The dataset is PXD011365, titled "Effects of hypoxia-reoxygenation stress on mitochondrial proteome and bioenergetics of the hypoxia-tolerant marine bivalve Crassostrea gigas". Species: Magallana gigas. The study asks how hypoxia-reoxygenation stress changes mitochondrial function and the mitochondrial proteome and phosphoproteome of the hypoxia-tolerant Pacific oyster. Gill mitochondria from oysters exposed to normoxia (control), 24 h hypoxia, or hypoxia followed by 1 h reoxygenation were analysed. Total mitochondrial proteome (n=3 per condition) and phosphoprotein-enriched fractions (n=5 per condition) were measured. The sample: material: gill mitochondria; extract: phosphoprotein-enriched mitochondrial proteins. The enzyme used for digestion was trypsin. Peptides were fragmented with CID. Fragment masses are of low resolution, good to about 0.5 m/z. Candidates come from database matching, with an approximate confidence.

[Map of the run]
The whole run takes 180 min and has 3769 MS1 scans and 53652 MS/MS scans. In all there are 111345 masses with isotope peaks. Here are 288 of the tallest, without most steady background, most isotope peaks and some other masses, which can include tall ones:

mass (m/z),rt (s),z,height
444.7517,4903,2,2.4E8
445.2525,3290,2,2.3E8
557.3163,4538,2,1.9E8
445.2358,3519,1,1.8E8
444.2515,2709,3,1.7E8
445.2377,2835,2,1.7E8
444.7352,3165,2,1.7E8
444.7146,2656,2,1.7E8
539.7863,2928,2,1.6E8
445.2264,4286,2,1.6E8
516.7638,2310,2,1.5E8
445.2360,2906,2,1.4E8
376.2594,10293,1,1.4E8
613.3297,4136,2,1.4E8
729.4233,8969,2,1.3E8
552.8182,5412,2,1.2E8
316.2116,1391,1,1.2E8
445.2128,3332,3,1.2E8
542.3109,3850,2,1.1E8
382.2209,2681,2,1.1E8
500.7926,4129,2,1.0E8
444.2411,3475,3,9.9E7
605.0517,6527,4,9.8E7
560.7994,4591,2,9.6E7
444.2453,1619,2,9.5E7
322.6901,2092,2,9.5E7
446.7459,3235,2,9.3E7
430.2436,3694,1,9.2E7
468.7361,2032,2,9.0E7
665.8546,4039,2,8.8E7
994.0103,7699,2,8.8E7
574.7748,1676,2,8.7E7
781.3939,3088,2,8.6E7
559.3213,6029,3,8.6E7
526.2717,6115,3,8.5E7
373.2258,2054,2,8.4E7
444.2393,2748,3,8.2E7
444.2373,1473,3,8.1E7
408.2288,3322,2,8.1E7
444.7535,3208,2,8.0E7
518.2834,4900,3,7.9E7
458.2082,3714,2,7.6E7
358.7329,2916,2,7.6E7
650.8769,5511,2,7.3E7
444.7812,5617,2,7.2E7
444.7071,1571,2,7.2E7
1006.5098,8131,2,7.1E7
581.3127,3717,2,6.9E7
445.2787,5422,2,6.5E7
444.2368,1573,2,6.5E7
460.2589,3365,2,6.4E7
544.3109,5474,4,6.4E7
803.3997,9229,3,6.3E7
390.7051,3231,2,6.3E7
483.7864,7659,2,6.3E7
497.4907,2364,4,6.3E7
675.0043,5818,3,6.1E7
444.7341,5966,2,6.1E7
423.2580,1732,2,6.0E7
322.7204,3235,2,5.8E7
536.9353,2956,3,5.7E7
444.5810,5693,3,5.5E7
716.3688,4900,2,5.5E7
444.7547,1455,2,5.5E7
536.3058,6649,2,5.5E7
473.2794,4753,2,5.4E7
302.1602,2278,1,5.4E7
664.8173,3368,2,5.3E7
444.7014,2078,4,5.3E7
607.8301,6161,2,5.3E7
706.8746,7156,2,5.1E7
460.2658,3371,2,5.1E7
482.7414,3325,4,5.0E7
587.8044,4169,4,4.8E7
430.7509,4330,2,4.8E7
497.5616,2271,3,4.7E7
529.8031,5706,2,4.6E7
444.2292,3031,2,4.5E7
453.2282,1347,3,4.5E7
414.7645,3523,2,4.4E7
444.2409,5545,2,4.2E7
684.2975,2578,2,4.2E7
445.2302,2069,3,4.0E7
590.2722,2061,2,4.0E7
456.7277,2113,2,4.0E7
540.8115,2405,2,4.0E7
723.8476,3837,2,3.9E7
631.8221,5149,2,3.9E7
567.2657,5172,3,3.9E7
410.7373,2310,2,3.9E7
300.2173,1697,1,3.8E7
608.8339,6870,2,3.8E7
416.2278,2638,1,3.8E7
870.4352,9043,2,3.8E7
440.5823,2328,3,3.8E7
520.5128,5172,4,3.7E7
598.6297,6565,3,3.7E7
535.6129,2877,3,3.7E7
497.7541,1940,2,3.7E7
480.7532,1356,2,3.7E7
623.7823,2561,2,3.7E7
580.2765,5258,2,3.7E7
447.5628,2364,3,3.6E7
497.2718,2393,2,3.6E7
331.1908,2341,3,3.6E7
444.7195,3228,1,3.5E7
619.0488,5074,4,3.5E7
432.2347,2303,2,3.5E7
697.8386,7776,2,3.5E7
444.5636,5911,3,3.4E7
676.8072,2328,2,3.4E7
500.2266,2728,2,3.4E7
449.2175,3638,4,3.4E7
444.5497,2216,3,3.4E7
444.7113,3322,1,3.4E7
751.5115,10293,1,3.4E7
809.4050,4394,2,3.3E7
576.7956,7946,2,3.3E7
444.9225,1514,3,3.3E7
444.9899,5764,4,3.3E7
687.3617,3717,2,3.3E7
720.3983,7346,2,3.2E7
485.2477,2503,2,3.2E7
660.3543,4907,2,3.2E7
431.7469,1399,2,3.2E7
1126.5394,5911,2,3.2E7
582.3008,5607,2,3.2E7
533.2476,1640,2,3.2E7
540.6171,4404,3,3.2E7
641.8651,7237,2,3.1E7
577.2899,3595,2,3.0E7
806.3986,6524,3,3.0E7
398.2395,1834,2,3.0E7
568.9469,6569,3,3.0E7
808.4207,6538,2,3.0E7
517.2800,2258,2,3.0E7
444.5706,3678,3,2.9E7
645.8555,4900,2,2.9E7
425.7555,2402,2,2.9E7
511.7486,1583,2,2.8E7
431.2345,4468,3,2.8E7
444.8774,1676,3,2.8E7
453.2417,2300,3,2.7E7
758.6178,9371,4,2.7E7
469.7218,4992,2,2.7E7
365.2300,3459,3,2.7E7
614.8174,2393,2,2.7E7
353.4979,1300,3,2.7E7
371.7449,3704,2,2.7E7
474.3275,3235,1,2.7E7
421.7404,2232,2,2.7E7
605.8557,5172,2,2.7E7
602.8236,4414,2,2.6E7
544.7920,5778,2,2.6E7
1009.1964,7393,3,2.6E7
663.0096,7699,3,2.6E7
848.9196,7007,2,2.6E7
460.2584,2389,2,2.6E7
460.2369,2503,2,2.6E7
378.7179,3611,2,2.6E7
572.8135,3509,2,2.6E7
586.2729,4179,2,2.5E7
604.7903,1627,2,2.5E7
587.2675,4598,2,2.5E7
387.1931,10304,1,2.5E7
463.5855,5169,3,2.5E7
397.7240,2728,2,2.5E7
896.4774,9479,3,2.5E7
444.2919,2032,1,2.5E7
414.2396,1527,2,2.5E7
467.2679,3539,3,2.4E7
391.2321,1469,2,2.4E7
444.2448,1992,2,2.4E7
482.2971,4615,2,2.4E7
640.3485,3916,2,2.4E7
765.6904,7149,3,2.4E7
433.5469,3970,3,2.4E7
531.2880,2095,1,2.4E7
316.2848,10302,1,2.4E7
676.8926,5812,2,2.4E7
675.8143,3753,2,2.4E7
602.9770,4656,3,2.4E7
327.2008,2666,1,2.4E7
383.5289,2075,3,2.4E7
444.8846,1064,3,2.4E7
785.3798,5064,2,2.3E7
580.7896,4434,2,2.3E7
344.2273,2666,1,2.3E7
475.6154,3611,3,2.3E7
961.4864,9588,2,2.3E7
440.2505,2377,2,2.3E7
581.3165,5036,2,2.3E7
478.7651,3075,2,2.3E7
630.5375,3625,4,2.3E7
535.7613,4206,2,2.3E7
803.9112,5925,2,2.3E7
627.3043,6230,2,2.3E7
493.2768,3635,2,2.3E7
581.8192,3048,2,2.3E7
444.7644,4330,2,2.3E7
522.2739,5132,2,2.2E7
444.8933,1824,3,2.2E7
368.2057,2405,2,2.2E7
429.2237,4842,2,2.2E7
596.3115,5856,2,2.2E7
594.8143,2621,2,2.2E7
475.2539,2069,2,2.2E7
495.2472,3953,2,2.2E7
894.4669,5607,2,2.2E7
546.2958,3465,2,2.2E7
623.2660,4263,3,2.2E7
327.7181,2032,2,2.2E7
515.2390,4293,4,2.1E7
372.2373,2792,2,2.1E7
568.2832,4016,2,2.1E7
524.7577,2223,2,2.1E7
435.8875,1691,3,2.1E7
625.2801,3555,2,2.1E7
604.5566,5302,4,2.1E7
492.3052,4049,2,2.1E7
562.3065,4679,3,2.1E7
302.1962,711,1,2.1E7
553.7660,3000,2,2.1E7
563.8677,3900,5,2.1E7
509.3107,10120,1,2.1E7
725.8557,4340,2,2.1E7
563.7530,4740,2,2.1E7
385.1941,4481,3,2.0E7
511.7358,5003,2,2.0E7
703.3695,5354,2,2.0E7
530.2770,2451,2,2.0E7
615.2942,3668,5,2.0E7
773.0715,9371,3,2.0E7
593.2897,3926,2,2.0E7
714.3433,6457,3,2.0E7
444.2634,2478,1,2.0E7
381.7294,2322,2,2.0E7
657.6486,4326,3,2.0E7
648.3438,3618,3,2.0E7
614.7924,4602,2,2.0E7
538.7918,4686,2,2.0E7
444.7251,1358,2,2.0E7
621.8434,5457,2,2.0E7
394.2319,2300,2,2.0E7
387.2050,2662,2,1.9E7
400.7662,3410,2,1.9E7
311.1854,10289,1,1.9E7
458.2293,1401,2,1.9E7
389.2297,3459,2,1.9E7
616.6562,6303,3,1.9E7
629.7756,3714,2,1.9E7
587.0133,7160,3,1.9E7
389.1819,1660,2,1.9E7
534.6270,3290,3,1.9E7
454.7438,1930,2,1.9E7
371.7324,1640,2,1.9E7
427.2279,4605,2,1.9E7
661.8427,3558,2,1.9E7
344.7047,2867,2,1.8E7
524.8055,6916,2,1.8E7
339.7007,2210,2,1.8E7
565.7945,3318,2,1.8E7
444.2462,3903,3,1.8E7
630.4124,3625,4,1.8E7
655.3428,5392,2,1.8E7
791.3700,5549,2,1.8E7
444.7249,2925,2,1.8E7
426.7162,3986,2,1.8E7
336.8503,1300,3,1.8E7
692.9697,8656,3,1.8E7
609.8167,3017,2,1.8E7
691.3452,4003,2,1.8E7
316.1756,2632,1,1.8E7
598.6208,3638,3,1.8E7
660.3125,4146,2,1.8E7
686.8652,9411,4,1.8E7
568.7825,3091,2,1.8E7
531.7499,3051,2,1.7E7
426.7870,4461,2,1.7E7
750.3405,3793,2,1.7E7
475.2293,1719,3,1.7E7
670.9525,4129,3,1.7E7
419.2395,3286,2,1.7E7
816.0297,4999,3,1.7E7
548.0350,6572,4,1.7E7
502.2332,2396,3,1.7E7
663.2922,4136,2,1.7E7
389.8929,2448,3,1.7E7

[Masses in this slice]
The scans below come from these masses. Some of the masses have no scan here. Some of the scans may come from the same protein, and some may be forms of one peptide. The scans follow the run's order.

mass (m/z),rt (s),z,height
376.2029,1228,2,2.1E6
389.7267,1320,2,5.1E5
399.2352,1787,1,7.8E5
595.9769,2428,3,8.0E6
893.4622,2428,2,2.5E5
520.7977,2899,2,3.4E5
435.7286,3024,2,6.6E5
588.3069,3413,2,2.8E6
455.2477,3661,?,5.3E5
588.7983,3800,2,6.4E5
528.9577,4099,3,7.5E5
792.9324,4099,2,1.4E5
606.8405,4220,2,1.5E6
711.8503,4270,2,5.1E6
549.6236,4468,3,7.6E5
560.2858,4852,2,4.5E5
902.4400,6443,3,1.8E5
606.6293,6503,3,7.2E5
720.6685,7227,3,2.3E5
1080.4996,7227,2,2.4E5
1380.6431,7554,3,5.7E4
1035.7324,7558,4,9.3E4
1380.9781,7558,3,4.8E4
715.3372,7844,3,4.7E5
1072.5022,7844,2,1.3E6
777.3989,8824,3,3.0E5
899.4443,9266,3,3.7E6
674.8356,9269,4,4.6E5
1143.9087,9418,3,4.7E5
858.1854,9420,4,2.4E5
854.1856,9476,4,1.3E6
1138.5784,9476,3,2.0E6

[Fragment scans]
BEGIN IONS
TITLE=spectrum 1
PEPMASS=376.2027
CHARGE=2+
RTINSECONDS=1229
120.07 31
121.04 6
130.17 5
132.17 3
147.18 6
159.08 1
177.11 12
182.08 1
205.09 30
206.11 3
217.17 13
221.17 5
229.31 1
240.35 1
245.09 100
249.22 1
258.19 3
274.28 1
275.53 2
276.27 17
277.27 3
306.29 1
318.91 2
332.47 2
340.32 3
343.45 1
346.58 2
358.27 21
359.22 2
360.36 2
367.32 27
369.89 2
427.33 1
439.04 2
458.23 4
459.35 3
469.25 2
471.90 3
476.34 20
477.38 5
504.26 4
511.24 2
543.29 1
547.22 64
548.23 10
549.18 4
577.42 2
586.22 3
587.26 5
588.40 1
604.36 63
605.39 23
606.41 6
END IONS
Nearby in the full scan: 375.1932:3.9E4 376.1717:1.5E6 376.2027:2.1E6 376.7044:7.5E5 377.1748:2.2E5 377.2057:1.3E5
Interpretation: FGATVEK
Confidence: confident
Other candidates: none
From: Succinate-semialdehyde dehydrogenase, mitochondrial (CGI_10008392, K1PV02, Magallana gigas)
Peak assignments: 147.18 (y1); 547.22 (y5); 604.36 (y6); 205.09 (b2); 605.39 (b6); 130.17 (y1-17); 358.27 (y3-17); 177.11 (a2); 276.27 (y2 or b3); 476.34 (y4 or b5); 367.32 (precursor-18^2+); 548.23 (y5 isotope); 606.41 (b6 isotope)

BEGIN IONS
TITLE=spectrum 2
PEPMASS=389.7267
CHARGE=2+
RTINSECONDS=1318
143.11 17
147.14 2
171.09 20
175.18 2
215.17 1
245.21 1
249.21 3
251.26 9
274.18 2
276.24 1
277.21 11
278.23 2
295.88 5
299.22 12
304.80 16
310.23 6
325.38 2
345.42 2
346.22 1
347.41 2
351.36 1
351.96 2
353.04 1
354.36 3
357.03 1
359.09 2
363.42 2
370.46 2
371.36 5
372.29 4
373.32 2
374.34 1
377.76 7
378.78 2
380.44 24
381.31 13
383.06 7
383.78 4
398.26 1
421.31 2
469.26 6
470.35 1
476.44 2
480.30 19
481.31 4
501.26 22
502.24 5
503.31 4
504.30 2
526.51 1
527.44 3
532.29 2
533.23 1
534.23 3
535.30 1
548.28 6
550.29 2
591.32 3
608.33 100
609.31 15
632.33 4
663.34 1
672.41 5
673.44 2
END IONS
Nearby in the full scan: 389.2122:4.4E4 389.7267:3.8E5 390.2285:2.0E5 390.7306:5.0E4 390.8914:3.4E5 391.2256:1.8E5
Interpretation: AVQVAYK
Confidence: confident
Other candidates: none
From: Succinate-semialdehyde dehydrogenase, mitochondrial (CGI_10008392, K1PV02, Magallana gigas)
Peak assignments: 147.14 (y1); 310.23 (y2); 480.30 (y4); 608.33 (y5); 304.80 (y5^2+); 354.36 (y6^2+); 171.09 (b2); 299.22 (b3); 469.26 (b5); 632.33 (b6); 591.32 (y5-17); 143.11 (a2); 470.35 (b5 isotope); 481.31 (y4 isotope); 609.31 (y5 isotope)

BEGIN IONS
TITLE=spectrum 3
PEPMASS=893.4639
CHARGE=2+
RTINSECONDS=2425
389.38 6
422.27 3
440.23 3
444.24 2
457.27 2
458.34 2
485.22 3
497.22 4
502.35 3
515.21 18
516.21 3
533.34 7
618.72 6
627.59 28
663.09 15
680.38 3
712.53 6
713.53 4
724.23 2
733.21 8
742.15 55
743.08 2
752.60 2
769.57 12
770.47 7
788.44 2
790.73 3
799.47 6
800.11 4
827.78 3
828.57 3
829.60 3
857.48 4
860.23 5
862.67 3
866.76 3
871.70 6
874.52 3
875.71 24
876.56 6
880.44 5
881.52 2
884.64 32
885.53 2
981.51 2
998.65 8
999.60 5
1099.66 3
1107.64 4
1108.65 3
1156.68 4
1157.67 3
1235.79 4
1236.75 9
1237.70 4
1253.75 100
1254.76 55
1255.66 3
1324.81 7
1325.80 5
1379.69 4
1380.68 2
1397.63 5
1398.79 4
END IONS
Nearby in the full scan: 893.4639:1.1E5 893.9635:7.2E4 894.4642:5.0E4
Interpretation: MGDGTAPGTTQGPLINKK
Confidence: confident
Other candidates: none
From: Succinate-semialdehyde dehydrogenase, mitochondrial (CGI_10008392, K1PV02, Magallana gigas)
Peak assignments: 389.38 (y3); 502.35 (y4); 712.53 (y6); 769.57 (y7); 998.65 (y9); 1099.66 (y10); 1156.68 (y11); 1253.75 (y12); 627.59 (y12^2+); 1324.81 (y13); 663.09 (y13^2+); 742.15 (y15^2+); 799.47 (y16^2+); 533.34 (b6); 788.44 (b9); 1397.63 (b15); 752.60 (y7-17); 1235.79 (y12-18); 1236.75 (y12-17); 733.21 (y15-18^2+); 444.24 (b5-18); 515.21 (b6-18); 1379.69 (b15-18); 884.64 (precursor-18^2+); 516.21 (b6-18 isotope); 1157.67 (y11 isotope); 1237.70 (y12-17 isotope); 1254.76 (y12 isotope); 1325.80 (y13 isotope); 1398.79 (b15 isotope)

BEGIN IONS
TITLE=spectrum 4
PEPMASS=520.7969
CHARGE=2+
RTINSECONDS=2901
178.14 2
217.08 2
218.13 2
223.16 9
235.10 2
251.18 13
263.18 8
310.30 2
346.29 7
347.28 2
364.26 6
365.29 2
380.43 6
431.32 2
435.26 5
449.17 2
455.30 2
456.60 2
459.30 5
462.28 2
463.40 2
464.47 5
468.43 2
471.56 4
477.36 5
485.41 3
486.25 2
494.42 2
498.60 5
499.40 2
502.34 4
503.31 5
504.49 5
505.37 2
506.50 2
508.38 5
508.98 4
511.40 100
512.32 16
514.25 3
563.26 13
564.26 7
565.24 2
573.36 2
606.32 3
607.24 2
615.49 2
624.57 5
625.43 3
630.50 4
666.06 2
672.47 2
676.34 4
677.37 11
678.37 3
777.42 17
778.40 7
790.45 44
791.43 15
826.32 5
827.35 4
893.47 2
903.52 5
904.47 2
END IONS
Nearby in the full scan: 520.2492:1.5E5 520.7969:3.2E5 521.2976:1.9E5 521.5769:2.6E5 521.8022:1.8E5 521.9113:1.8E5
Interpretation: HIIIEPYR
Confidence: confident
Other candidates: none
From: Transmembrane protein 11 (CGI_10005035, K1PX08, Magallana gigas)
Peak assignments: 435.26 (y3); 677.37 (y5); 790.45 (y6); 903.52 (y7); 251.18 (b2); 364.26 (b3); 477.36 (b4); 606.32 (b5); 346.29 (b3-18); 459.30 (b4-18); 223.16 (a2); 511.40 (precursor-18^2+); 365.29 (b3 isotope); 678.37 (y5 isotope); 791.43 (y6 isotope); 904.47 (y7 isotope)

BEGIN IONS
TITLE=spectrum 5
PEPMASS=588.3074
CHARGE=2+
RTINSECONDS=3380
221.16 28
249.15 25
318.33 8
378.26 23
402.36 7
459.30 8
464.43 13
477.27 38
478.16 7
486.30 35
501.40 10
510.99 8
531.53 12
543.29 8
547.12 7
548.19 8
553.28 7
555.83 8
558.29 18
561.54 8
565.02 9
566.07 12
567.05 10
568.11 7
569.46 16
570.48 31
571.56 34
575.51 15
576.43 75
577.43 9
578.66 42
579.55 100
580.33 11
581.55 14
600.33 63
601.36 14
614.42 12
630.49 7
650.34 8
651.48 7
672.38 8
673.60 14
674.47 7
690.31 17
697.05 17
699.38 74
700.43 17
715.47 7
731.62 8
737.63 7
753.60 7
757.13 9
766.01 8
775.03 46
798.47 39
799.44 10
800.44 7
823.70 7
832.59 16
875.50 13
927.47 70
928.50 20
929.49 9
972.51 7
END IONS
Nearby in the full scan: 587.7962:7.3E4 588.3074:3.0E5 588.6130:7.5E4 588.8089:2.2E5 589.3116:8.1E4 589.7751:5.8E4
Interpretation: TFEVVNPANGK
Confidence: confident
Other candidates: none
From: Succinate-semialdehyde dehydrogenase, mitochondrial (CGI_10008392, K1PV02, Magallana gigas)
Peak assignments: 318.33 (y3); 486.30 (y5); 600.33 (y6); 699.38 (y7); 798.47 (y8); 927.47 (y9); 464.43 (y9^2+); 249.15 (b2); 378.26 (b3); 477.27 (b4); 576.43 (b5); 690.31 (b6); 972.51 (b9); 459.30 (b4-18); 558.29 (b5-18); 672.38 (b6-18); 221.16 (a2); 579.55 (precursor-18^2+); 478.16 (b4 isotope); 577.43 (b5 isotope); 601.36 (y6 isotope); 700.43 (y7 isotope); 799.44 (y8 isotope); 928.50 (y9 isotope)

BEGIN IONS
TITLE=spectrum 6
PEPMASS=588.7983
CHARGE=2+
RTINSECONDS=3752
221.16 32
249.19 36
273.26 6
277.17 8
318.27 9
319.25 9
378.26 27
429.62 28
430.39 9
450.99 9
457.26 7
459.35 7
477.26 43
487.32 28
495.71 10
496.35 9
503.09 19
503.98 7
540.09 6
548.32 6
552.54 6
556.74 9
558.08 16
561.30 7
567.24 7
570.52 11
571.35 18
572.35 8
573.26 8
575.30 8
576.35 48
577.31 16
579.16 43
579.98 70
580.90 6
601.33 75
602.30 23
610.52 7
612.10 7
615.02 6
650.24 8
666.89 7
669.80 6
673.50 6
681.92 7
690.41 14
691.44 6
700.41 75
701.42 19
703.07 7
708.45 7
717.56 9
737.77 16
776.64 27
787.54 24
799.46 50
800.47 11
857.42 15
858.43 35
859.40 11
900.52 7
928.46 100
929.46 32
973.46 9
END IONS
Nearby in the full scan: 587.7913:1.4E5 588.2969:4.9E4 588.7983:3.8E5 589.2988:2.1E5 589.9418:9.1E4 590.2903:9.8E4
Against scan 5, the neutral mass is about 0.98 Da heavier. Recurring here: that scan's b2, b3, b4, b5 and b6.
Interpretation: TFEVVNPAN[+0.9840]GK
Confidence: probable
Other candidates: none
From: Succinate-semialdehyde dehydrogenase, mitochondrial (CGI_10008392, K1PV02, Magallana gigas)
Peak assignments: 487.32 (y5); 601.33 (y6); 700.41 (y7); 799.46 (y8); 928.46 (y9); 249.19 (b2); 378.26 (b3); 477.26 (b4); 576.35 (b5); 690.41 (b6); 787.54 (b7); 858.43 (b8); 973.46 (b9); 459.35 (b4-18); 673.50 (b6-17); 221.16 (a2); 548.32 (a5); 579.98 (precursor-18^2+); 577.31 (b5 isotope); 602.30 (y6 isotope); 691.44 (b6 isotope); 701.42 (y7 isotope); 800.47 (y8 isotope); 859.40 (b8 isotope); 929.46 (y9 isotope)

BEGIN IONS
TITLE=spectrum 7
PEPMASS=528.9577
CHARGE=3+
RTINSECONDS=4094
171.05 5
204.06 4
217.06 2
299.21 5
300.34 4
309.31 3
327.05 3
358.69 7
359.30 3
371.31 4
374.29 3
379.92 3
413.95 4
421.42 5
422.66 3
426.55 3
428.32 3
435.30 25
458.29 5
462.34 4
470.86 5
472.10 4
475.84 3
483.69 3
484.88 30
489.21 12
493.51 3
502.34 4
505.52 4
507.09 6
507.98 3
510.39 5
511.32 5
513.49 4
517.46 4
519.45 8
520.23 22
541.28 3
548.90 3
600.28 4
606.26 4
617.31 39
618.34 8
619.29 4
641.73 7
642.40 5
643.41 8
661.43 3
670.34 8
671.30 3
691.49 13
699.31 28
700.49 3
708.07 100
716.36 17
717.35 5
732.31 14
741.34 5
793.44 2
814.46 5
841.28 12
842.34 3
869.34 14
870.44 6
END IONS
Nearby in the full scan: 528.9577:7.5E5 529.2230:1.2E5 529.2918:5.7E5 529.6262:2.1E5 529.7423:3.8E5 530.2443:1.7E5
Interpretation: AVEKIEAQVQDAVGK
Confidence: confident
Other candidates: none
From: Succinate-semialdehyde dehydrogenase, mitochondrial (CGI_10008392, K1PV02, Magallana gigas)
Peak assignments: 204.06 (y2); 374.29 (y4); 489.21 (y5); 617.31 (y6); 716.36 (y7); 358.69 (y7^2+); 458.29 (y9^2+); 643.41 (y12^2+); 708.07 (y13^2+); 171.05 (b2); 541.28 (b5); 670.34 (b6); 741.34 (b7); 869.34 (b8); 435.30 (b8^2+); 484.88 (b9^2+); 606.26 (b11^2+); 691.49 (b13^2+); 600.28 (y6-17); 618.34 (y6 isotope); 671.30 (b6 isotope); 717.35 (y7 isotope); 870.44 (b8 isotope)

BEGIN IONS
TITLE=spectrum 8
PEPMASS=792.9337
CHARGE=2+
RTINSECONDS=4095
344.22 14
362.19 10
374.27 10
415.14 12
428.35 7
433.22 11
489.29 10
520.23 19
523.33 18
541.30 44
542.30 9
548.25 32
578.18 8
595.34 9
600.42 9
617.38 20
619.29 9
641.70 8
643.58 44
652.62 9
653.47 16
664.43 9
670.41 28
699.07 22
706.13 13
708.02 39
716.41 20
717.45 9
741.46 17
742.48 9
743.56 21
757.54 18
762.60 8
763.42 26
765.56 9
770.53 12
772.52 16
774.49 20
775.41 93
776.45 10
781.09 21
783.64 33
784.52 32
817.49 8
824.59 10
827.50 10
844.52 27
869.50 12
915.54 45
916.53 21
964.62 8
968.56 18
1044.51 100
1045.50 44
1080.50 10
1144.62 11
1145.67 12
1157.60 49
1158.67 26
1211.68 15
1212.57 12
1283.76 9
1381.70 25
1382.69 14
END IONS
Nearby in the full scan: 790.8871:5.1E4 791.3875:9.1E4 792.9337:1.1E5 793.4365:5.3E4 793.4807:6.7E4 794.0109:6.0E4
The same neutral mass as scan 7, at another charge and at about the same time. The peaks in common include scan 7's b7, b8, y4, y5, y6, y7, y12^2+ and y13^2+.
Interpretation: AVEKIEAQVQDAVGK
Confidence: confident
Other candidates: none
From: Succinate-semialdehyde dehydrogenase, mitochondrial (CGI_10008392, K1PV02, Magallana gigas)
Peak assignments: 374.27 (y4); 489.29 (y5); 617.38 (y6); 716.41 (y7); 844.52 (y8); 915.54 (y9); 1044.51 (y10); 1157.60 (y11); 643.58 (y12^2+); 708.02 (y13^2+); 757.54 (y14^2+); 428.35 (b4); 541.30 (b5); 670.41 (b6); 741.46 (b7); 869.50 (b8); 968.56 (b9); 1211.68 (b11); 641.70 (b12^2+); 1381.70 (b13); 523.33 (b5-18); 783.64 (precursor-18^2+); 542.30 (b5 isotope); 717.45 (y7 isotope); 742.48 (b7 isotope); 916.53 (y9 isotope); 1045.50 (y10 isotope); 1158.67 (y11 isotope); 1212.57 (b11 isotope); 1382.69 (b13 isotope)

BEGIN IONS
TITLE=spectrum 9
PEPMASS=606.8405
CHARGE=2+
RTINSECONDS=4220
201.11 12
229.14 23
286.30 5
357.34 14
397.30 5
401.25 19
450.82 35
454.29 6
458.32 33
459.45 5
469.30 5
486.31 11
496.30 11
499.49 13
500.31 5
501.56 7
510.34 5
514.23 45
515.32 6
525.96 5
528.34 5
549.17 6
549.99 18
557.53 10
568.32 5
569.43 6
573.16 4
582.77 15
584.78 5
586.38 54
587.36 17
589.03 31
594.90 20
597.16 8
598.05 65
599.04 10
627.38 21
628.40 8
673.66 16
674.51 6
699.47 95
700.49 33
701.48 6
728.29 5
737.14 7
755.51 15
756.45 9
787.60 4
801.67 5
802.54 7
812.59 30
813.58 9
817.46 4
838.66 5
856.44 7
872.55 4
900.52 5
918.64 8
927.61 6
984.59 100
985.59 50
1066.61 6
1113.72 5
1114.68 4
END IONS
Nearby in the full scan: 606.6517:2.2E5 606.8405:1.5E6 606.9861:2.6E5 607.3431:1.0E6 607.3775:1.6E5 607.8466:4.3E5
Interpretation: VEGDIIQTPIK
Confidence: probable
Other candidates: none
From: Succinate-semialdehyde dehydrogenase, mitochondrial (CGI_10008392, K1PV02, Magallana gigas)
Peak assignments: 357.34 (y3); 458.32 (y4); 586.38 (y5); 699.47 (y6); 812.59 (y7); 927.61 (y8); 984.59 (y9); 1113.72 (y10); 557.53 (y10^2+); 229.14 (b2); 286.30 (b3); 401.25 (b4); 514.23 (b5); 627.38 (b6); 755.51 (b7); 856.44 (b8); 1066.61 (b10); 568.32 (y5-18); 569.43 (y5-17); 496.30 (b5-18); 201.11 (a2); 486.31 (a5); 598.05 (precursor-18^2+); 459.45 (y4 isotope); 515.32 (b5 isotope); 587.36 (y5 isotope); 628.40 (b6 isotope); 700.49 (y6 isotope); 756.45 (b7 isotope); 813.58 (y7 isotope); 985.59 (y9 isotope); 1114.68 (y10 isotope)

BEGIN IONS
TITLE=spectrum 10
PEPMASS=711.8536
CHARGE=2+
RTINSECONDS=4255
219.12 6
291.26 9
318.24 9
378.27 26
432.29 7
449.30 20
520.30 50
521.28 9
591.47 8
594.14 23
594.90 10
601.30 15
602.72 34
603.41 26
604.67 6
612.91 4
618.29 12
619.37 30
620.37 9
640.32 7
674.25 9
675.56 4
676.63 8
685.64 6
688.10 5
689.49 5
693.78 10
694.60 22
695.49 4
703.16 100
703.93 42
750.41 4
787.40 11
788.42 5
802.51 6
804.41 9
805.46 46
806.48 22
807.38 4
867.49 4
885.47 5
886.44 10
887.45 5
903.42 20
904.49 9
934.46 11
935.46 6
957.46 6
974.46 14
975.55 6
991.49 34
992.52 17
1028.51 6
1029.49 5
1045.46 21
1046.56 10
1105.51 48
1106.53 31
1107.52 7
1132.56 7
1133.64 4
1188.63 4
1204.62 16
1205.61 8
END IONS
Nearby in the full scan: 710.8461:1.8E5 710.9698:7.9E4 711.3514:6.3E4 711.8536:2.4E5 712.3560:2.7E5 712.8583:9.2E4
Interpretation: AFVNGEWVAASSGK
Confidence: confident
Other candidates: none
From: Succinate-semialdehyde dehydrogenase, mitochondrial (CGI_10008392, K1PV02, Magallana gigas)
Peak assignments: 291.26 (y3); 378.27 (y4); 449.30 (y5); 520.30 (y6); 619.37 (y7); 805.46 (y8); 934.46 (y9); 991.49 (y10); 1105.51 (y11); 1204.62 (y12); 602.72 (y12^2+); 676.63 (y13^2+); 219.12 (b2); 318.24 (b3); 618.29 (b6); 804.41 (b7); 903.42 (b8); 974.46 (b9); 1045.46 (b10); 1132.56 (b11); 601.30 (b6-17); 885.47 (b8-18); 886.44 (b8-17); 957.46 (b9-17); 1028.51 (b10-17); 787.40 (y8-18 or b7-17); 703.16 (precursor-18^2+); 521.28 (y6 isotope); 620.37 (y7 isotope); 806.48 (y8 isotope); 887.45 (b8-17 isotope); 904.49 (b8 isotope); 935.46 (y9 isotope); 975.55 (b9 isotope); 992.52 (y10 isotope); 1029.49 (b10-17 isotope); 1046.56 (b10 isotope); 1106.53 (y11 isotope); 1133.64 (b11 isotope); 1205.61 (y12 isotope)

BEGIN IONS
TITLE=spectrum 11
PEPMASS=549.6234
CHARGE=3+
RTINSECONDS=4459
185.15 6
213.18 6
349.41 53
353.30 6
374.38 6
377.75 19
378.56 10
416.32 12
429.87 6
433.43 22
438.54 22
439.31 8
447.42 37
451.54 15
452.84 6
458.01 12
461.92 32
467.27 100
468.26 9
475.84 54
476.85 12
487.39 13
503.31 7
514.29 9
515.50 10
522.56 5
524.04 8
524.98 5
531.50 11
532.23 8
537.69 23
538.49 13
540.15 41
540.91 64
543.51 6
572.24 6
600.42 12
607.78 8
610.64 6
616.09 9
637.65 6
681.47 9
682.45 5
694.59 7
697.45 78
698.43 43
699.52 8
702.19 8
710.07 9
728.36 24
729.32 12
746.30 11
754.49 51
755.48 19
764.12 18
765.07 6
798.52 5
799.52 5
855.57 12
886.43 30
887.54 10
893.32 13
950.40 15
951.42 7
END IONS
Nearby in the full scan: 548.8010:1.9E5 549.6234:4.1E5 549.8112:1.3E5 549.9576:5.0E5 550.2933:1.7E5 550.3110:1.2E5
Interpretation: C[+71.0371]AKEENFGPIAGVIK
Confidence: likely
Other candidates: none
From: Succinate-semialdehyde dehydrogenase, mitochondrial (CGI_10008392, K1PV02, Magallana gigas), if the peptide is right
Peak assignments: 416.32 (y4); 487.39 (y5); 600.42 (y6); 697.45 (y7); 349.41 (y7^2+); 754.49 (y8); 377.75 (y8^2+); 451.54 (y9^2+); 503.31 (b4); 746.30 (b6); 893.32 (b7); 447.42 (b7^2+); 950.40 (b8); 475.84 (b8^2+); 694.59 (b13^2+); 698.43 (y7 isotope); 755.48 (y8 isotope); 951.42 (b8 isotope)

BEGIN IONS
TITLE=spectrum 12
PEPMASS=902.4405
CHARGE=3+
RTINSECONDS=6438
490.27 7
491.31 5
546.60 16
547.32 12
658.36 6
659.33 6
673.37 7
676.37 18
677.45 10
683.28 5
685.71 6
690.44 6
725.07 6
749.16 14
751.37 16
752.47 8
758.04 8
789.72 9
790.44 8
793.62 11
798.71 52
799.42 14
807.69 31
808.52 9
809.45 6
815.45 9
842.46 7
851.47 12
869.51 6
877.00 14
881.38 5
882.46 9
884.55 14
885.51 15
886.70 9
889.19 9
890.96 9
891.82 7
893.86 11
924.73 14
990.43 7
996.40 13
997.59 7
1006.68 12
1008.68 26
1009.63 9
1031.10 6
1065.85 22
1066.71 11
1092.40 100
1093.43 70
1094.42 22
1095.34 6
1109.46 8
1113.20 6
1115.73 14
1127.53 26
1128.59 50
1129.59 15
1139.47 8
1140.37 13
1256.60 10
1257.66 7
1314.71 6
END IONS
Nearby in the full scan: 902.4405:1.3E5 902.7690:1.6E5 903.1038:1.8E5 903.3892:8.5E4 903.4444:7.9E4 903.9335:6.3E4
Interpretation: TFEVVNPAN[+0.9840]GKVIGSVPDMDAADTEK
Confidence: possible
Other candidates: none
From: Succinate-semialdehyde dehydrogenase, mitochondrial (CGI_10008392, K1PV02, Magallana gigas), if the peptide is right
Peak assignments: 1092.40 (y10); 725.07 (y14^2+); 924.73 (y18^2+); 1008.68 (y20^2+); 1065.85 (y21^2+); 690.44 (b6); 758.04 (b15^2+); 807.69 (b16^2+); 673.37 (b6-17); 798.71 (b16-18^2+); 749.16 (y7 or b15-18^2+); 1093.43 (y10 isotope)

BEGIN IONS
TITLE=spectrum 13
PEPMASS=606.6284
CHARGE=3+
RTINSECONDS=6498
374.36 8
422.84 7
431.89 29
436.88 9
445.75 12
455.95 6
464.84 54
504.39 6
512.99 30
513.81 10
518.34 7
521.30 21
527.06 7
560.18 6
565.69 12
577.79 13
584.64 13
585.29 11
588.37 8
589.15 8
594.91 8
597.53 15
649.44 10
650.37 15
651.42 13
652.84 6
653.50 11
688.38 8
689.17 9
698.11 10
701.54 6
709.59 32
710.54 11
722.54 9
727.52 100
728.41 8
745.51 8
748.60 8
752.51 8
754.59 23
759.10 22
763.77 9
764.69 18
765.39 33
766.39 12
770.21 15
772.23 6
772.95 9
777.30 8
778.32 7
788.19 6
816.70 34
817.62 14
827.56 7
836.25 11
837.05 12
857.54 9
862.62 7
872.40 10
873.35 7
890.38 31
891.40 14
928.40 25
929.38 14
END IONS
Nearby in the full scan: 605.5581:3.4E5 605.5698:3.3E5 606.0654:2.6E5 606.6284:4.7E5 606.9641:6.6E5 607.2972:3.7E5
Interpretation: FYIHESIYDEFVQK
Confidence: confident
Other candidates: none
From: Succinate-semialdehyde dehydrogenase, mitochondrial (CGI_10008392, K1PV02, Magallana gigas)
Peak assignments: 521.30 (y4); 650.37 (y5); 765.39 (y6); 928.40 (y7); 464.84 (y7^2+); 698.11 (y11^2+); 754.59 (y12^2+); 777.30 (b6); 890.38 (b7); 445.75 (b7^2+); 649.44 (b10^2+); 872.40 (b7-18); 436.88 (b7-18^2+); 518.34 (b8-18^2+); 766.39 (y6 isotope); 891.40 (b7 isotope); 929.38 (y7 isotope)

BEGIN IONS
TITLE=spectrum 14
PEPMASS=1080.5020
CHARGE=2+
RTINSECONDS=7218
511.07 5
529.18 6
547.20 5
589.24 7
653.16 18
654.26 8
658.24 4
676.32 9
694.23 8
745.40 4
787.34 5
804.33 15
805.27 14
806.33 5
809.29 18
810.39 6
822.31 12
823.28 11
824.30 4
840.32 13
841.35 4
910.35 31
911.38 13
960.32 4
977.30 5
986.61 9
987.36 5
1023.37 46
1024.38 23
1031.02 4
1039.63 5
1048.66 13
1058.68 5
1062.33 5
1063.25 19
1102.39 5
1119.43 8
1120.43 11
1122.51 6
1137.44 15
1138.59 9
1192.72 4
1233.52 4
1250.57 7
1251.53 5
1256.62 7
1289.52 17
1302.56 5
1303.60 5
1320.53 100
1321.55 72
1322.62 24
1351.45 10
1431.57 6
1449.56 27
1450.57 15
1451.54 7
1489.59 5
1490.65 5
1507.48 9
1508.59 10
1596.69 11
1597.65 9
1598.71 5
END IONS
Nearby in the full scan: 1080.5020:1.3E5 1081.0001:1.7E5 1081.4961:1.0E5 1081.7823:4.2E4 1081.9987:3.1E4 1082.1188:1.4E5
Interpretation: STGGNFFEPTVLTGVTDDM[+15.9949]R
Confidence: probable
Other candidates: none
From: a variant or close relative of Succinate-semialdehyde dehydrogenase, mitochondrial (CGI_10008392, K1PV02, Magallana gigas)
Peak assignments: 653.16 (y5); 809.29 (y7); 910.35 (y8); 1023.37 (y9); 1122.51 (y10); 1320.53 (y12); 1449.56 (y13); 1596.69 (y14); 986.61 (y18^2+); 840.32 (b8); 1137.44 (b11); 1250.57 (b12); 1351.45 (b13); 1302.56 (y12-18); 1431.57 (y13-18); 547.20 (b6-17); 694.23 (b7-17); 822.31 (b8-18); 1119.43 (b11-18); 1120.43 (b11-17); 1233.52 (b12-17); 1489.59 (b15-18); 654.26 (y5 isotope); 810.39 (y7 isotope); 841.35 (b8 isotope); 911.38 (y8 isotope); 1024.38 (y9 isotope); 1138.59 (b11 isotope); 1251.53 (b12 isotope); 1321.55 (y12 isotope); 1450.57 (y13 isotope); 1597.65 (y14 isotope)

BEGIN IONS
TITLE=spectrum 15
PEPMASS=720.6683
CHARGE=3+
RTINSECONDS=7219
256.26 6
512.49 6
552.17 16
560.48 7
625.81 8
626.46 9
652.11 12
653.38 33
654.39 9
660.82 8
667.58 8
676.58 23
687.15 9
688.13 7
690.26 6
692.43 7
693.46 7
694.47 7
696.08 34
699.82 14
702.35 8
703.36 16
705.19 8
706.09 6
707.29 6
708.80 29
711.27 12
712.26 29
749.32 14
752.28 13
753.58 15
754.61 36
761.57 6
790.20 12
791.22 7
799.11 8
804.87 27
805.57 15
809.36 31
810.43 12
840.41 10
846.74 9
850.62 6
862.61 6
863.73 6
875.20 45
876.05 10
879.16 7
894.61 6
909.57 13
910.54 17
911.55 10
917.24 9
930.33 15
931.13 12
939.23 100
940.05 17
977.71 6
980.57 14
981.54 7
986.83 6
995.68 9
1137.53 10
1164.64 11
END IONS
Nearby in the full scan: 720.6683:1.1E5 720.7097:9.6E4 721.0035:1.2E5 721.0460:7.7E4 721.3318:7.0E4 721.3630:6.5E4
Same neutral mass as scan 14, in a different charge state and at about the same time. Recurring here: that scan's b8, b11, y5, y7 and y8.
Interpretation: STGGNFFEPTVLTGVTDDM[+15.9949]R
Confidence: confident
Other candidates: none
From: a variant or close relative of Succinate-semialdehyde dehydrogenase, mitochondrial (CGI_10008392, K1PV02, Magallana gigas)
Peak assignments: 552.17 (y4); 653.38 (y5); 752.28 (y6); 809.36 (y7); 910.54 (y8); 512.49 (y9^2+); 660.82 (y12^2+); 799.11 (y14^2+); 711.27 (b7); 840.41 (b8); 1137.53 (b11); 625.81 (b12^2+); 676.58 (b13^2+); 754.61 (b15^2+); 804.87 (b16^2+); 862.61 (b17^2+); 693.46 (b7-18); 560.48 (b11-18^2+); 667.58 (b13-18^2+); 696.08 (b14-18^2+); 654.39 (y5 isotope); 810.43 (y7 isotope); 911.55 (y8 isotope)

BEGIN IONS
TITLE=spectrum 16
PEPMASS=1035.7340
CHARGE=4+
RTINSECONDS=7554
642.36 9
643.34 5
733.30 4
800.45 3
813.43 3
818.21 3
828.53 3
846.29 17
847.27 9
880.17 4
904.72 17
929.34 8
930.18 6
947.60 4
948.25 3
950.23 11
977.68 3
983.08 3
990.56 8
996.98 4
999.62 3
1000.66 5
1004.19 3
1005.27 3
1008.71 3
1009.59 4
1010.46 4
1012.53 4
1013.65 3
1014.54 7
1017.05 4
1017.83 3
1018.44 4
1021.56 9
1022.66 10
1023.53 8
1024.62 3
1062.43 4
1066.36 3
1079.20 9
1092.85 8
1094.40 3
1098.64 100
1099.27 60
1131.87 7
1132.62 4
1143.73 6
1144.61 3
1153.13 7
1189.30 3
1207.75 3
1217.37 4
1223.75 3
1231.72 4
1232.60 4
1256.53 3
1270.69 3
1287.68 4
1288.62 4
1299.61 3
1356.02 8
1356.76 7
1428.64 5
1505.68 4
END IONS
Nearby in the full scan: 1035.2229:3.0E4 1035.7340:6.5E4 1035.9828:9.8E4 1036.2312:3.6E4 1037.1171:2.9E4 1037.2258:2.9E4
Interpretation: EMIDEEVPVEQEPEAQEEEPQNAGEPKPFSWAALASK selected as M+1
Confidence: probable
Other candidates: none
From: Ras GTPase-activating protein-binding protein 2 (CGI_10005086, K1QEJ0, Magallana gigas)
Peak assignments: 950.23 (y18^2+); 1079.20 (y20^2+); 1207.75 (y22^2+); 904.72 (y25^3+); 1098.64 (y30^3+); 846.29 (b7); 1299.61 (b11); 1428.64 (b12); 847.27 (b7 isotope)

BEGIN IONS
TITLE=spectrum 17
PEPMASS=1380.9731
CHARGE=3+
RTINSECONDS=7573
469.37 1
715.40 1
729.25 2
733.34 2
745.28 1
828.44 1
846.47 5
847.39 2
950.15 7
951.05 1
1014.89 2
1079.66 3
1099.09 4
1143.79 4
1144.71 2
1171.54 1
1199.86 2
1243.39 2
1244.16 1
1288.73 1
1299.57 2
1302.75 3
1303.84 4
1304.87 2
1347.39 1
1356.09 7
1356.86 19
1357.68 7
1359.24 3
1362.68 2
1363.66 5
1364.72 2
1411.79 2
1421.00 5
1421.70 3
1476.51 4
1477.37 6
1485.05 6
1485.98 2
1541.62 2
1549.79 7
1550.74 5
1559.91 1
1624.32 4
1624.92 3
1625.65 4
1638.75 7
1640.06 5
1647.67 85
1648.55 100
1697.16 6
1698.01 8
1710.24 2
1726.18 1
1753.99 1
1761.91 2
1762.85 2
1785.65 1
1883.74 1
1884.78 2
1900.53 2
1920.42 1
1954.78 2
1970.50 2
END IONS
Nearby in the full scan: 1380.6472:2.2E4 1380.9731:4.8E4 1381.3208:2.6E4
Interpretation: EMIDEEVPVEQEPEAQEEEPQN[+0.9840]AGEPKPFSWAALASK selected as M+1
Confidence: likely
Other candidates: EMIDEEVPVEQEPEAQEEEPQ[+0.9840]NAGEPKPFSWAALASK selected as M+1 (unlikely); EMIDEEVPVEQEPEAQ[+0.9840]EEEPQNAGEPKPFSWAALASK selected as M+1 (unlikely)
From: Ras GTPase-activating protein-binding protein 2 (CGI_10005086, K1QEJ0, Magallana gigas)
Peak assignments (top candidate): 1302.75 (y12); 1079.66 (y20^2+); 1356.86 (y25^2+); 1421.00 (y26^2+); 1485.05 (y27^2+); 1549.79 (y28^2+); 1647.67 (y30^2+); 1099.09 (y30^3+); 1697.16 (y31^2+); 1761.91 (y32^2+); 846.47 (b7); 1698.01 (b30^2+); 1638.75 (y30-18^2+); 847.39 (b7 isotope)

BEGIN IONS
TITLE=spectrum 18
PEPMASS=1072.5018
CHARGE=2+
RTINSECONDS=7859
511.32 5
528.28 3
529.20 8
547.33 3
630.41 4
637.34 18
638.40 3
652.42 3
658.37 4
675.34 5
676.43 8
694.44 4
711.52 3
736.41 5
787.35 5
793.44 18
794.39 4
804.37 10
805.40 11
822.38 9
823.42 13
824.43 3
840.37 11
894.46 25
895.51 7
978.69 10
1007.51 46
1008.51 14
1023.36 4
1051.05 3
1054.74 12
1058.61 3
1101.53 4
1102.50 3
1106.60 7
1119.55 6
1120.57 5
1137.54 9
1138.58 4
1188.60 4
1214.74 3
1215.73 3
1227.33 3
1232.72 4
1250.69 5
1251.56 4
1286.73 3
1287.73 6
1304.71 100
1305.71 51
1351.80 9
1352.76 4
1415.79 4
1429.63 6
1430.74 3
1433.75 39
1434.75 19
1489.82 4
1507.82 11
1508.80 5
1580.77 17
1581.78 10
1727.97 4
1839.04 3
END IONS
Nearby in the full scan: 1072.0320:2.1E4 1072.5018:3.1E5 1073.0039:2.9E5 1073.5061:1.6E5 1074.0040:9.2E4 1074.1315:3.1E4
Compared with scan 15, the neutral mass is about 15.99 Da lighter. Shared peaks include that scan's b8 and b11. Moved by the same mass: that scan's y5 to 637.34, y6 to 736.41, y7 to 793.44, y8 to 894.46.
Interpretation: STGGNFFEPTVLTGVTDDMR
Confidence: confident
Other candidates: none
From: a variant or close relative of Succinate-semialdehyde dehydrogenase, mitochondrial (CGI_10008392, K1PV02, Magallana gigas)
Peak assignments: 637.34 (y5); 736.41 (y6); 793.44 (y7); 894.46 (y8); 1007.51 (y9); 1106.60 (y10); 1304.71 (y12); 1433.75 (y13); 1580.77 (y14); 1727.97 (y15); 978.69 (y18^2+); 840.37 (b8); 1137.54 (b11); 1250.69 (b12); 1351.80 (b13); 1507.82 (b15); 1839.04 (b18); 1286.73 (y12-18); 1287.73 (y12-17); 1415.79 (y13-18); 547.33 (b6-17); 694.44 (b7-17); 822.38 (b8-18); 823.42 (b8-17); 1119.55 (b11-18); 1232.72 (b12-18); 1489.82 (b15-18); 638.40 (y5 isotope); 794.39 (y7 isotope); 824.43 (b8-17 isotope); 895.51 (y8 isotope); 1008.51 (y9 isotope); 1138.58 (b11 isotope); 1251.56 (b12 isotope); 1305.71 (y12 isotope); 1352.76 (b13 isotope); 1434.75 (y13 isotope); 1508.80 (b15 isotope); 1581.78 (y14 isotope)

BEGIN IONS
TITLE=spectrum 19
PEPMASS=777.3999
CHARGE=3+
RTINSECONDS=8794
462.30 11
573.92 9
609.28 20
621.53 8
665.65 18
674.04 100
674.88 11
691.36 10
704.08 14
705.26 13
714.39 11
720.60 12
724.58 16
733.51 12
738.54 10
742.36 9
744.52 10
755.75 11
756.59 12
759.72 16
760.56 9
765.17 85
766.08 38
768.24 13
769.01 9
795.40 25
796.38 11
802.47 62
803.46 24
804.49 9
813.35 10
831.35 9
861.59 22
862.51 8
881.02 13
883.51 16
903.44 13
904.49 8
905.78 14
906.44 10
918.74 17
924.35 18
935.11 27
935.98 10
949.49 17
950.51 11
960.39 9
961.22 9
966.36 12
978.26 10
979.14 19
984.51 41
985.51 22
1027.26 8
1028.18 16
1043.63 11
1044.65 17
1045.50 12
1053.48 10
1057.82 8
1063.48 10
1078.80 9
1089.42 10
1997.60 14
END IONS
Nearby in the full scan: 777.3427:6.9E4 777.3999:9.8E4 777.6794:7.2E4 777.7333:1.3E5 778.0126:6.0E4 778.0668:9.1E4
Interpretation: QPIGVSGMITPWNFPNAMITR
Confidence: probable
Other candidates: none
From: Succinate-semialdehyde dehydrogenase, mitochondrial (CGI_10008392, K1PV02, Magallana gigas)
Peak assignments: 802.47 (y7); 949.49 (y8); 1063.48 (y9); 674.04 (y11^2+); 724.58 (y12^2+); 918.74 (y16^2+); 1053.48 (y19^2+); 883.51 (b9); 984.51 (b10); 691.36 (b13^2+); 765.17 (b14^2+); 813.35 (b15^2+); 906.44 (b17^2+); 1028.18 (b19^2+); 1078.80 (b20^2+); 861.59 (b16-18^2+); 742.36 (a8); 803.46 (y7 isotope); 950.51 (y8 isotope); 985.51 (b10 isotope)

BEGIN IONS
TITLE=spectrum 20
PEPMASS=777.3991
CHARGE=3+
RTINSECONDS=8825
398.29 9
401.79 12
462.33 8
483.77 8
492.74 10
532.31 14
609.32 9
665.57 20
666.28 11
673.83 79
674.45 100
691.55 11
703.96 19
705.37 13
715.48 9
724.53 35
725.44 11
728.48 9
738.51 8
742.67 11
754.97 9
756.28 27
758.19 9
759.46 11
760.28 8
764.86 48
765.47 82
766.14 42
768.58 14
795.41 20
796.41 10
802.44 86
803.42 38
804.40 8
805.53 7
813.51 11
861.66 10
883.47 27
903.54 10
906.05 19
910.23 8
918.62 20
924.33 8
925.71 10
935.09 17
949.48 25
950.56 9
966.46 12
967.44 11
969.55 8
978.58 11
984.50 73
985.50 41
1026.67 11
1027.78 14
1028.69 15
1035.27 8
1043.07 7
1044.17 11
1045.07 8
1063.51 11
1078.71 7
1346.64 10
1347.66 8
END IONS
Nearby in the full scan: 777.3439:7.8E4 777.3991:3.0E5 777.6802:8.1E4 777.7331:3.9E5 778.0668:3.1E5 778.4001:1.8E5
The same precursor as scan 19. Recurring here: that scan's b17^2+, b20^2+, y7, y8, y9, y11^2+, y12^2+ and y16^2+.
Interpretation: QPIGVSGMITPWNFPNAMITR
Confidence: probable
Other candidates: none
From: Succinate-semialdehyde dehydrogenase, mitochondrial (CGI_10008392, K1PV02, Magallana gigas)
Peak assignments: 705.37 (y6); 802.44 (y7); 401.79 (y7^2+); 949.48 (y8); 1063.51 (y9); 1346.64 (y11); 673.83 (y11^2+); 724.53 (y12^2+); 918.62 (y16^2+); 883.47 (b9); 984.50 (b10); 492.74 (b10^2+); 691.55 (b13^2+); 764.86 (b14^2+); 813.51 (b15^2+); 906.05 (b17^2+); 1078.71 (b20^2+); 715.48 (y12-18^2+); 1044.17 (y19-18^2+); 966.46 (b10-18); 483.77 (b10-18^2+); 861.66 (b16-18^2+); 532.31 (y9^2+ or b11-18^2+); 803.42 (y7 isotope); 950.56 (y8 isotope); 985.50 (b10 isotope); 1347.66 (y11 isotope)

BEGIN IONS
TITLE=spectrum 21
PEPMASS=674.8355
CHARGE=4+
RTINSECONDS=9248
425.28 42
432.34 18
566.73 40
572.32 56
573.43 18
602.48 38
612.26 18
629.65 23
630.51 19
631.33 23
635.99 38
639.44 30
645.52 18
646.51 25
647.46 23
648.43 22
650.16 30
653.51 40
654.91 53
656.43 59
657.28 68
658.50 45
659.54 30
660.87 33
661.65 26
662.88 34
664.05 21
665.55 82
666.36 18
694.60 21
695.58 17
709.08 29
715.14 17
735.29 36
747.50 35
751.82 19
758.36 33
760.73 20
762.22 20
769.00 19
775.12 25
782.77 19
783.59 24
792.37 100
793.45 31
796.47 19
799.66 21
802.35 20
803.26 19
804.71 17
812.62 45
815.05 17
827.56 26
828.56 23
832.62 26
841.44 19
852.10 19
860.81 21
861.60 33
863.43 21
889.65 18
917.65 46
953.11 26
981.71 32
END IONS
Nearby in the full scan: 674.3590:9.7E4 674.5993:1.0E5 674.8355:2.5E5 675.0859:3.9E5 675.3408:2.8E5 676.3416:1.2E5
Interpretation: FKTEDEVVALANATSSGLAGYFYSR
Confidence: probable
Other candidates: none
From: Succinate-semialdehyde dehydrogenase, mitochondrial (CGI_10008392, K1PV02, Magallana gigas)
Peak assignments: 425.28 (y3); 572.32 (y4); 735.29 (y5); 792.37 (y6); 863.43 (y7); 654.91 (y12^2+); 747.50 (y14^2+); 602.48 (b11^2+); 832.62 (b16^2+); 917.65 (b18^2+); 953.11 (b19^2+); 981.71 (b20^2+); 573.43 (y4 isotope); 793.45 (y6 isotope)

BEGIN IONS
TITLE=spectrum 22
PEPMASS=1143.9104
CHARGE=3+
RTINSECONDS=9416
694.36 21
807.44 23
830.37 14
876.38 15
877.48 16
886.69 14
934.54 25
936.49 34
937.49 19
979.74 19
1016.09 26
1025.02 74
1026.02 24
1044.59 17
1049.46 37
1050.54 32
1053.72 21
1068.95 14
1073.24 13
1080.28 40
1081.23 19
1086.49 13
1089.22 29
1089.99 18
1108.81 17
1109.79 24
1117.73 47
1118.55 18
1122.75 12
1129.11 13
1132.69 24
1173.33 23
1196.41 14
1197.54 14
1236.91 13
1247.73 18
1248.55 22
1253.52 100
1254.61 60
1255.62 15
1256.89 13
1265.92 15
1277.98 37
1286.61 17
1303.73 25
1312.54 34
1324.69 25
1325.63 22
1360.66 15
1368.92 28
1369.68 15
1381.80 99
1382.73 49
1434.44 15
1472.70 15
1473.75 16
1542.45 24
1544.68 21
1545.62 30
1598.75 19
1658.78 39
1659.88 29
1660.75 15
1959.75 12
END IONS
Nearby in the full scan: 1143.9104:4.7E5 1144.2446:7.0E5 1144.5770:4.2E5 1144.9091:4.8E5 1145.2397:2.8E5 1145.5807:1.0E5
Interpretation: LLTSEM[+15.9949]GKPLAESVGELNYGAGFLELFAEEAK
Confidence: confident
Other candidates: none
From: Succinate-semialdehyde dehydrogenase, mitochondrial (CGI_10008392, K1PV02, Magallana gigas)
Peak assignments: 694.36 (y6); 807.44 (y7); 936.49 (y8); 1049.46 (y9); 1253.52 (y11); 1324.69 (y12); 1381.80 (y13); 1544.68 (y14); 979.74 (y18^2+); 1277.98 (y24^2+); 876.38 (b8); 1086.49 (b10); 1286.61 (b12); 1472.70 (b14); 1025.02 (b19^2+); 1053.72 (b20^2+); 1089.22 (b21^2+); 1117.73 (b22^2+); 1247.73 (b24^2+); 1312.54 (b25^2+); 1368.92 (b26^2+); 1542.45 (b29^2+); 934.54 (b18-18^2+); 1016.09 (b19-18^2+); 1044.59 (b20-18^2+); 1080.28 (b21-18^2+); 830.37 (b16^2+ or y15^2+); 877.48 (b17-18^2+ or y16-18^2+); 886.69 (y16^2+ or b17^2+); 1658.78 (y15 or b16); 937.49 (y8 isotope); 1050.54 (y9 isotope); 1254.61 (y11 isotope); 1325.63 (y12 isotope); 1382.73 (y13 isotope); 1473.75 (b14 isotope)

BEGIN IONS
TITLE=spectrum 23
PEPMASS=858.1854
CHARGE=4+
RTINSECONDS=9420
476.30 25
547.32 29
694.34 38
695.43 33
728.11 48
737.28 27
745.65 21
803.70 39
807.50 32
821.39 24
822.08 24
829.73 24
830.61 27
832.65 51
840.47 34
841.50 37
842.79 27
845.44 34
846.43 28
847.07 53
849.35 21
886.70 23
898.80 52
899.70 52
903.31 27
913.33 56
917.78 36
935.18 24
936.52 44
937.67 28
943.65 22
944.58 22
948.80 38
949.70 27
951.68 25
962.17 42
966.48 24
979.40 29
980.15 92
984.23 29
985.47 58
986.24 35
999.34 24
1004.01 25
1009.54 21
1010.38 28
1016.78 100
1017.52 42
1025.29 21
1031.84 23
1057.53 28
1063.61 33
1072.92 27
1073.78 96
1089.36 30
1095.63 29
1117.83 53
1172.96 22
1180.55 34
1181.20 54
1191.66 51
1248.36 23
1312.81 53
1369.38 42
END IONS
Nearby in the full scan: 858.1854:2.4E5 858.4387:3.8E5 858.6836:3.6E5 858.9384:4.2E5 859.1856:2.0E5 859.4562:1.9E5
The same neutral mass as scan 22, in a different charge state and at about the same time. Shared peaks include that scan's b19^2+, b21^2+, b22^2+, y6, y7, y8 and y18^2+.
Interpretation: LLTSEM[+15.9949]GKPLAESVGELNYGAGFLELFAEEAK
Confidence: probable
Other candidates: none
From: Succinate-semialdehyde dehydrogenase, mitochondrial (CGI_10008392, K1PV02, Magallana gigas)
Peak assignments: 476.30 (y4); 547.32 (y5); 694.34 (y6); 807.50 (y7); 936.52 (y8); 979.40 (y18^2+); 1072.92 (y20^2+); 1172.96 (y22^2+); 737.28 (b14^2+); 943.65 (b18^2+); 1025.29 (b19^2+); 1089.36 (b21^2+); 1117.83 (b22^2+); 829.73 (b16^2+ or y15^2+); 886.70 (b17^2+ or y16^2+); 937.67 (y8 isotope)

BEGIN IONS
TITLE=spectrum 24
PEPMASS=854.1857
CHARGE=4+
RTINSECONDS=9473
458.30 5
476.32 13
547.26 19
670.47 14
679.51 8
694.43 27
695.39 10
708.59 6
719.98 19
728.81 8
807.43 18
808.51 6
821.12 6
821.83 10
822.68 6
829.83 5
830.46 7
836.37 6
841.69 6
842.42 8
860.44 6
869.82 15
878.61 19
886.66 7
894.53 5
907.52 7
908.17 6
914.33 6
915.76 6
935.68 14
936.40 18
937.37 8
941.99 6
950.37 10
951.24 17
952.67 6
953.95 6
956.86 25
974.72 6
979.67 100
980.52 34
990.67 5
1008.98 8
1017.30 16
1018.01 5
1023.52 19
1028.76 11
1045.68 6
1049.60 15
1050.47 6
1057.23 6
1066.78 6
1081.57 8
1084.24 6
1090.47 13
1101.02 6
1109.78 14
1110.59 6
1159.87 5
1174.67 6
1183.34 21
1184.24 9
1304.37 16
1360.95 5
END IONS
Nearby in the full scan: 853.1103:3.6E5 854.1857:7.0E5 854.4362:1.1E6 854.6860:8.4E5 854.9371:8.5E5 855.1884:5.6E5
Against scan 22, the neutral mass is about 16.00 Da lighter. The peaks in common include that scan's y6, y7, y8, y9 and y18^2+. Shifted by that mass, divided by the ion's charge: that scan's b8 to 860.44, b19^2+ to 1017.30, b20^2+ to 1045.68, b22^2+ to 1109.78, b25^2+ to 1304.37.
Interpretation: LLTSEMGKPLAESVGELNYGAGFLELFAEEAK
Confidence: confident
Other candidates: none
From: Succinate-semialdehyde dehydrogenase, mitochondrial (CGI_10008392, K1PV02, Magallana gigas)
Peak assignments: 476.32 (y4); 547.26 (y5); 694.43 (y6); 807.43 (y7); 936.40 (y8); 1049.60 (y9); 886.66 (y16^2+); 951.24 (y17^2+); 979.67 (y18^2+); 860.44 (b8); 679.51 (b13^2+); 821.83 (b16^2+); 878.61 (b17^2+); 935.68 (b18^2+); 1017.30 (b19^2+); 1045.68 (b20^2+); 1109.78 (b22^2+); 1183.34 (b23^2+); 1304.37 (b25^2+); 1360.95 (b26^2+); 458.30 (y4-18); 941.99 (y17-18^2+); 842.42 (b8-18); 695.39 (y6 isotope); 808.51 (y7 isotope); 937.37 (y8 isotope); 1050.47 (y9 isotope)

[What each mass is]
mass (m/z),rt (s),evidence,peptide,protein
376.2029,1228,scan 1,FGATVEK,"Succinate-semialdehyde dehydrogenase, mitochondrial (K1PV02)"
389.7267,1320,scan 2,AVQVAYK,"Succinate-semialdehyde dehydrogenase, mitochondrial (K1PV02)"
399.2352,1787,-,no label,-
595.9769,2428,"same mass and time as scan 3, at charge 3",MGDGTAPGTTQGPLINKK,"Succinate-semialdehyde dehydrogenase, mitochondrial (K1PV02)"
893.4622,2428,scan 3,MGDGTAPGTTQGPLINKK,"Succinate-semialdehyde dehydrogenase, mitochondrial (K1PV02)"
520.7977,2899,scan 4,HIIIEPYR,Transmembrane protein 11 (K1PX08)
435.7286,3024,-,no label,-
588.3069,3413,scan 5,TFEVVNPANGK,"Succinate-semialdehyde dehydrogenase, mitochondrial (K1PV02)"
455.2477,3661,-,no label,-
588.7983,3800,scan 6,TFEVVNPAN[+0.9840]GK,"Succinate-semialdehyde dehydrogenase, mitochondrial (K1PV02)"
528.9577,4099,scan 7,AVEKIEAQVQDAVGK,"Succinate-semialdehyde dehydrogenase, mitochondrial (K1PV02)"
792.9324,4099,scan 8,AVEKIEAQVQDAVGK,"Succinate-semialdehyde dehydrogenase, mitochondrial (K1PV02)"
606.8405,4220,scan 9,VEGDIIQTPIK,"Succinate-semialdehyde dehydrogenase, mitochondrial (K1PV02)"
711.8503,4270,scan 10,AFVNGEWVAASSGK,"Succinate-semialdehyde dehydrogenase, mitochondrial (K1PV02)"
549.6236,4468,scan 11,C[+71.0371]AKEENFGPIAGVIK (uncertain),"Succinate-semialdehyde dehydrogenase, mitochondrial (K1PV02), if the peptide is right"
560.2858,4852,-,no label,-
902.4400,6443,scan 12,TFEVVNPAN[+0.9840]GKVIGSVPDMDAADTEK (uncertain),"Succinate-semialdehyde dehydrogenase, mitochondrial (K1PV02), if the peptide is right"
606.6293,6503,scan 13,FYIHESIYDEFVQK,"Succinate-semialdehyde dehydrogenase, mitochondrial (K1PV02)"
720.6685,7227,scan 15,STGGNFFEPTVLTGVTDDM[+15.9949]R,"a variant or close relative of Succinate-semialdehyde dehydrogenase, mitochondrial (K1PV02)"
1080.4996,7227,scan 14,STGGNFFEPTVLTGVTDDM[+15.9949]R,"a variant or close relative of Succinate-semialdehyde dehydrogenase, mitochondrial (K1PV02)"
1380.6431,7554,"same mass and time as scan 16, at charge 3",EMIDEEVPVEQEPEAQEEEPQNAGEPKPFSWAALASK selected as M+1,Ras GTPase-activating protein-binding protein 2 (K1QEJ0)
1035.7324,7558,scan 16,EMIDEEVPVEQEPEAQEEEPQNAGEPKPFSWAALASK selected as M+1,Ras GTPase-activating protein-binding protein 2 (K1QEJ0)
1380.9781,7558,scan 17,EMIDEEVPVEQEPEAQEEEPQN[+0.9840]AGEPKPFSWAALASK selected as M+1 (uncertain),Ras GTPase-activating protein-binding protein 2 (K1QEJ0)
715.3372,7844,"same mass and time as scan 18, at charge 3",STGGNFFEPTVLTGVTDDMR,"a variant or close relative of Succinate-semialdehyde dehydrogenase, mitochondrial (K1PV02)"
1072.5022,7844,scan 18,STGGNFFEPTVLTGVTDDMR,"a variant or close relative of Succinate-semialdehyde dehydrogenase, mitochondrial (K1PV02)"
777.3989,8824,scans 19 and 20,QPIGVSGMITPWNFPNAMITR,"Succinate-semialdehyde dehydrogenase, mitochondrial (K1PV02)"
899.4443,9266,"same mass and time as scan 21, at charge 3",FKTEDEVVALANATSSGLAGYFYSR,"Succinate-semialdehyde dehydrogenase, mitochondrial (K1PV02)"
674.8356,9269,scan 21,FKTEDEVVALANATSSGLAGYFYSR,"Succinate-semialdehyde dehydrogenase, mitochondrial (K1PV02)"
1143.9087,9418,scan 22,LLTSEM[+15.9949]GKPLAESVGELNYGAGFLELFAEEAK,"Succinate-semialdehyde dehydrogenase, mitochondrial (K1PV02)"
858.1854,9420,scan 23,LLTSEM[+15.9949]GKPLAESVGELNYGAGFLELFAEEAK,"Succinate-semialdehyde dehydrogenase, mitochondrial (K1PV02)"
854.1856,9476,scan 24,LLTSEMGKPLAESVGELNYGAGFLELFAEEAK,"Succinate-semialdehyde dehydrogenase, mitochondrial (K1PV02)"
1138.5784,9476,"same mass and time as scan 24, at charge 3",LLTSEMGKPLAESVGELNYGAGFLELFAEEAK,"Succinate-semialdehyde dehydrogenase, mitochondrial (K1PV02)"

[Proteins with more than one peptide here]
- Scans 1, 2, 3, 5, 6, 7, 8, 9, 10, 13, 14, 15, 18, 19, 20, 21, 22, 23 and 24: 12 peptides of Succinate-semialdehyde dehydrogenase, mitochondrial (CGI_10008392, K1PV02, Magallana gigas) or of its close relatives. Scans 11 and 12 may belong here too.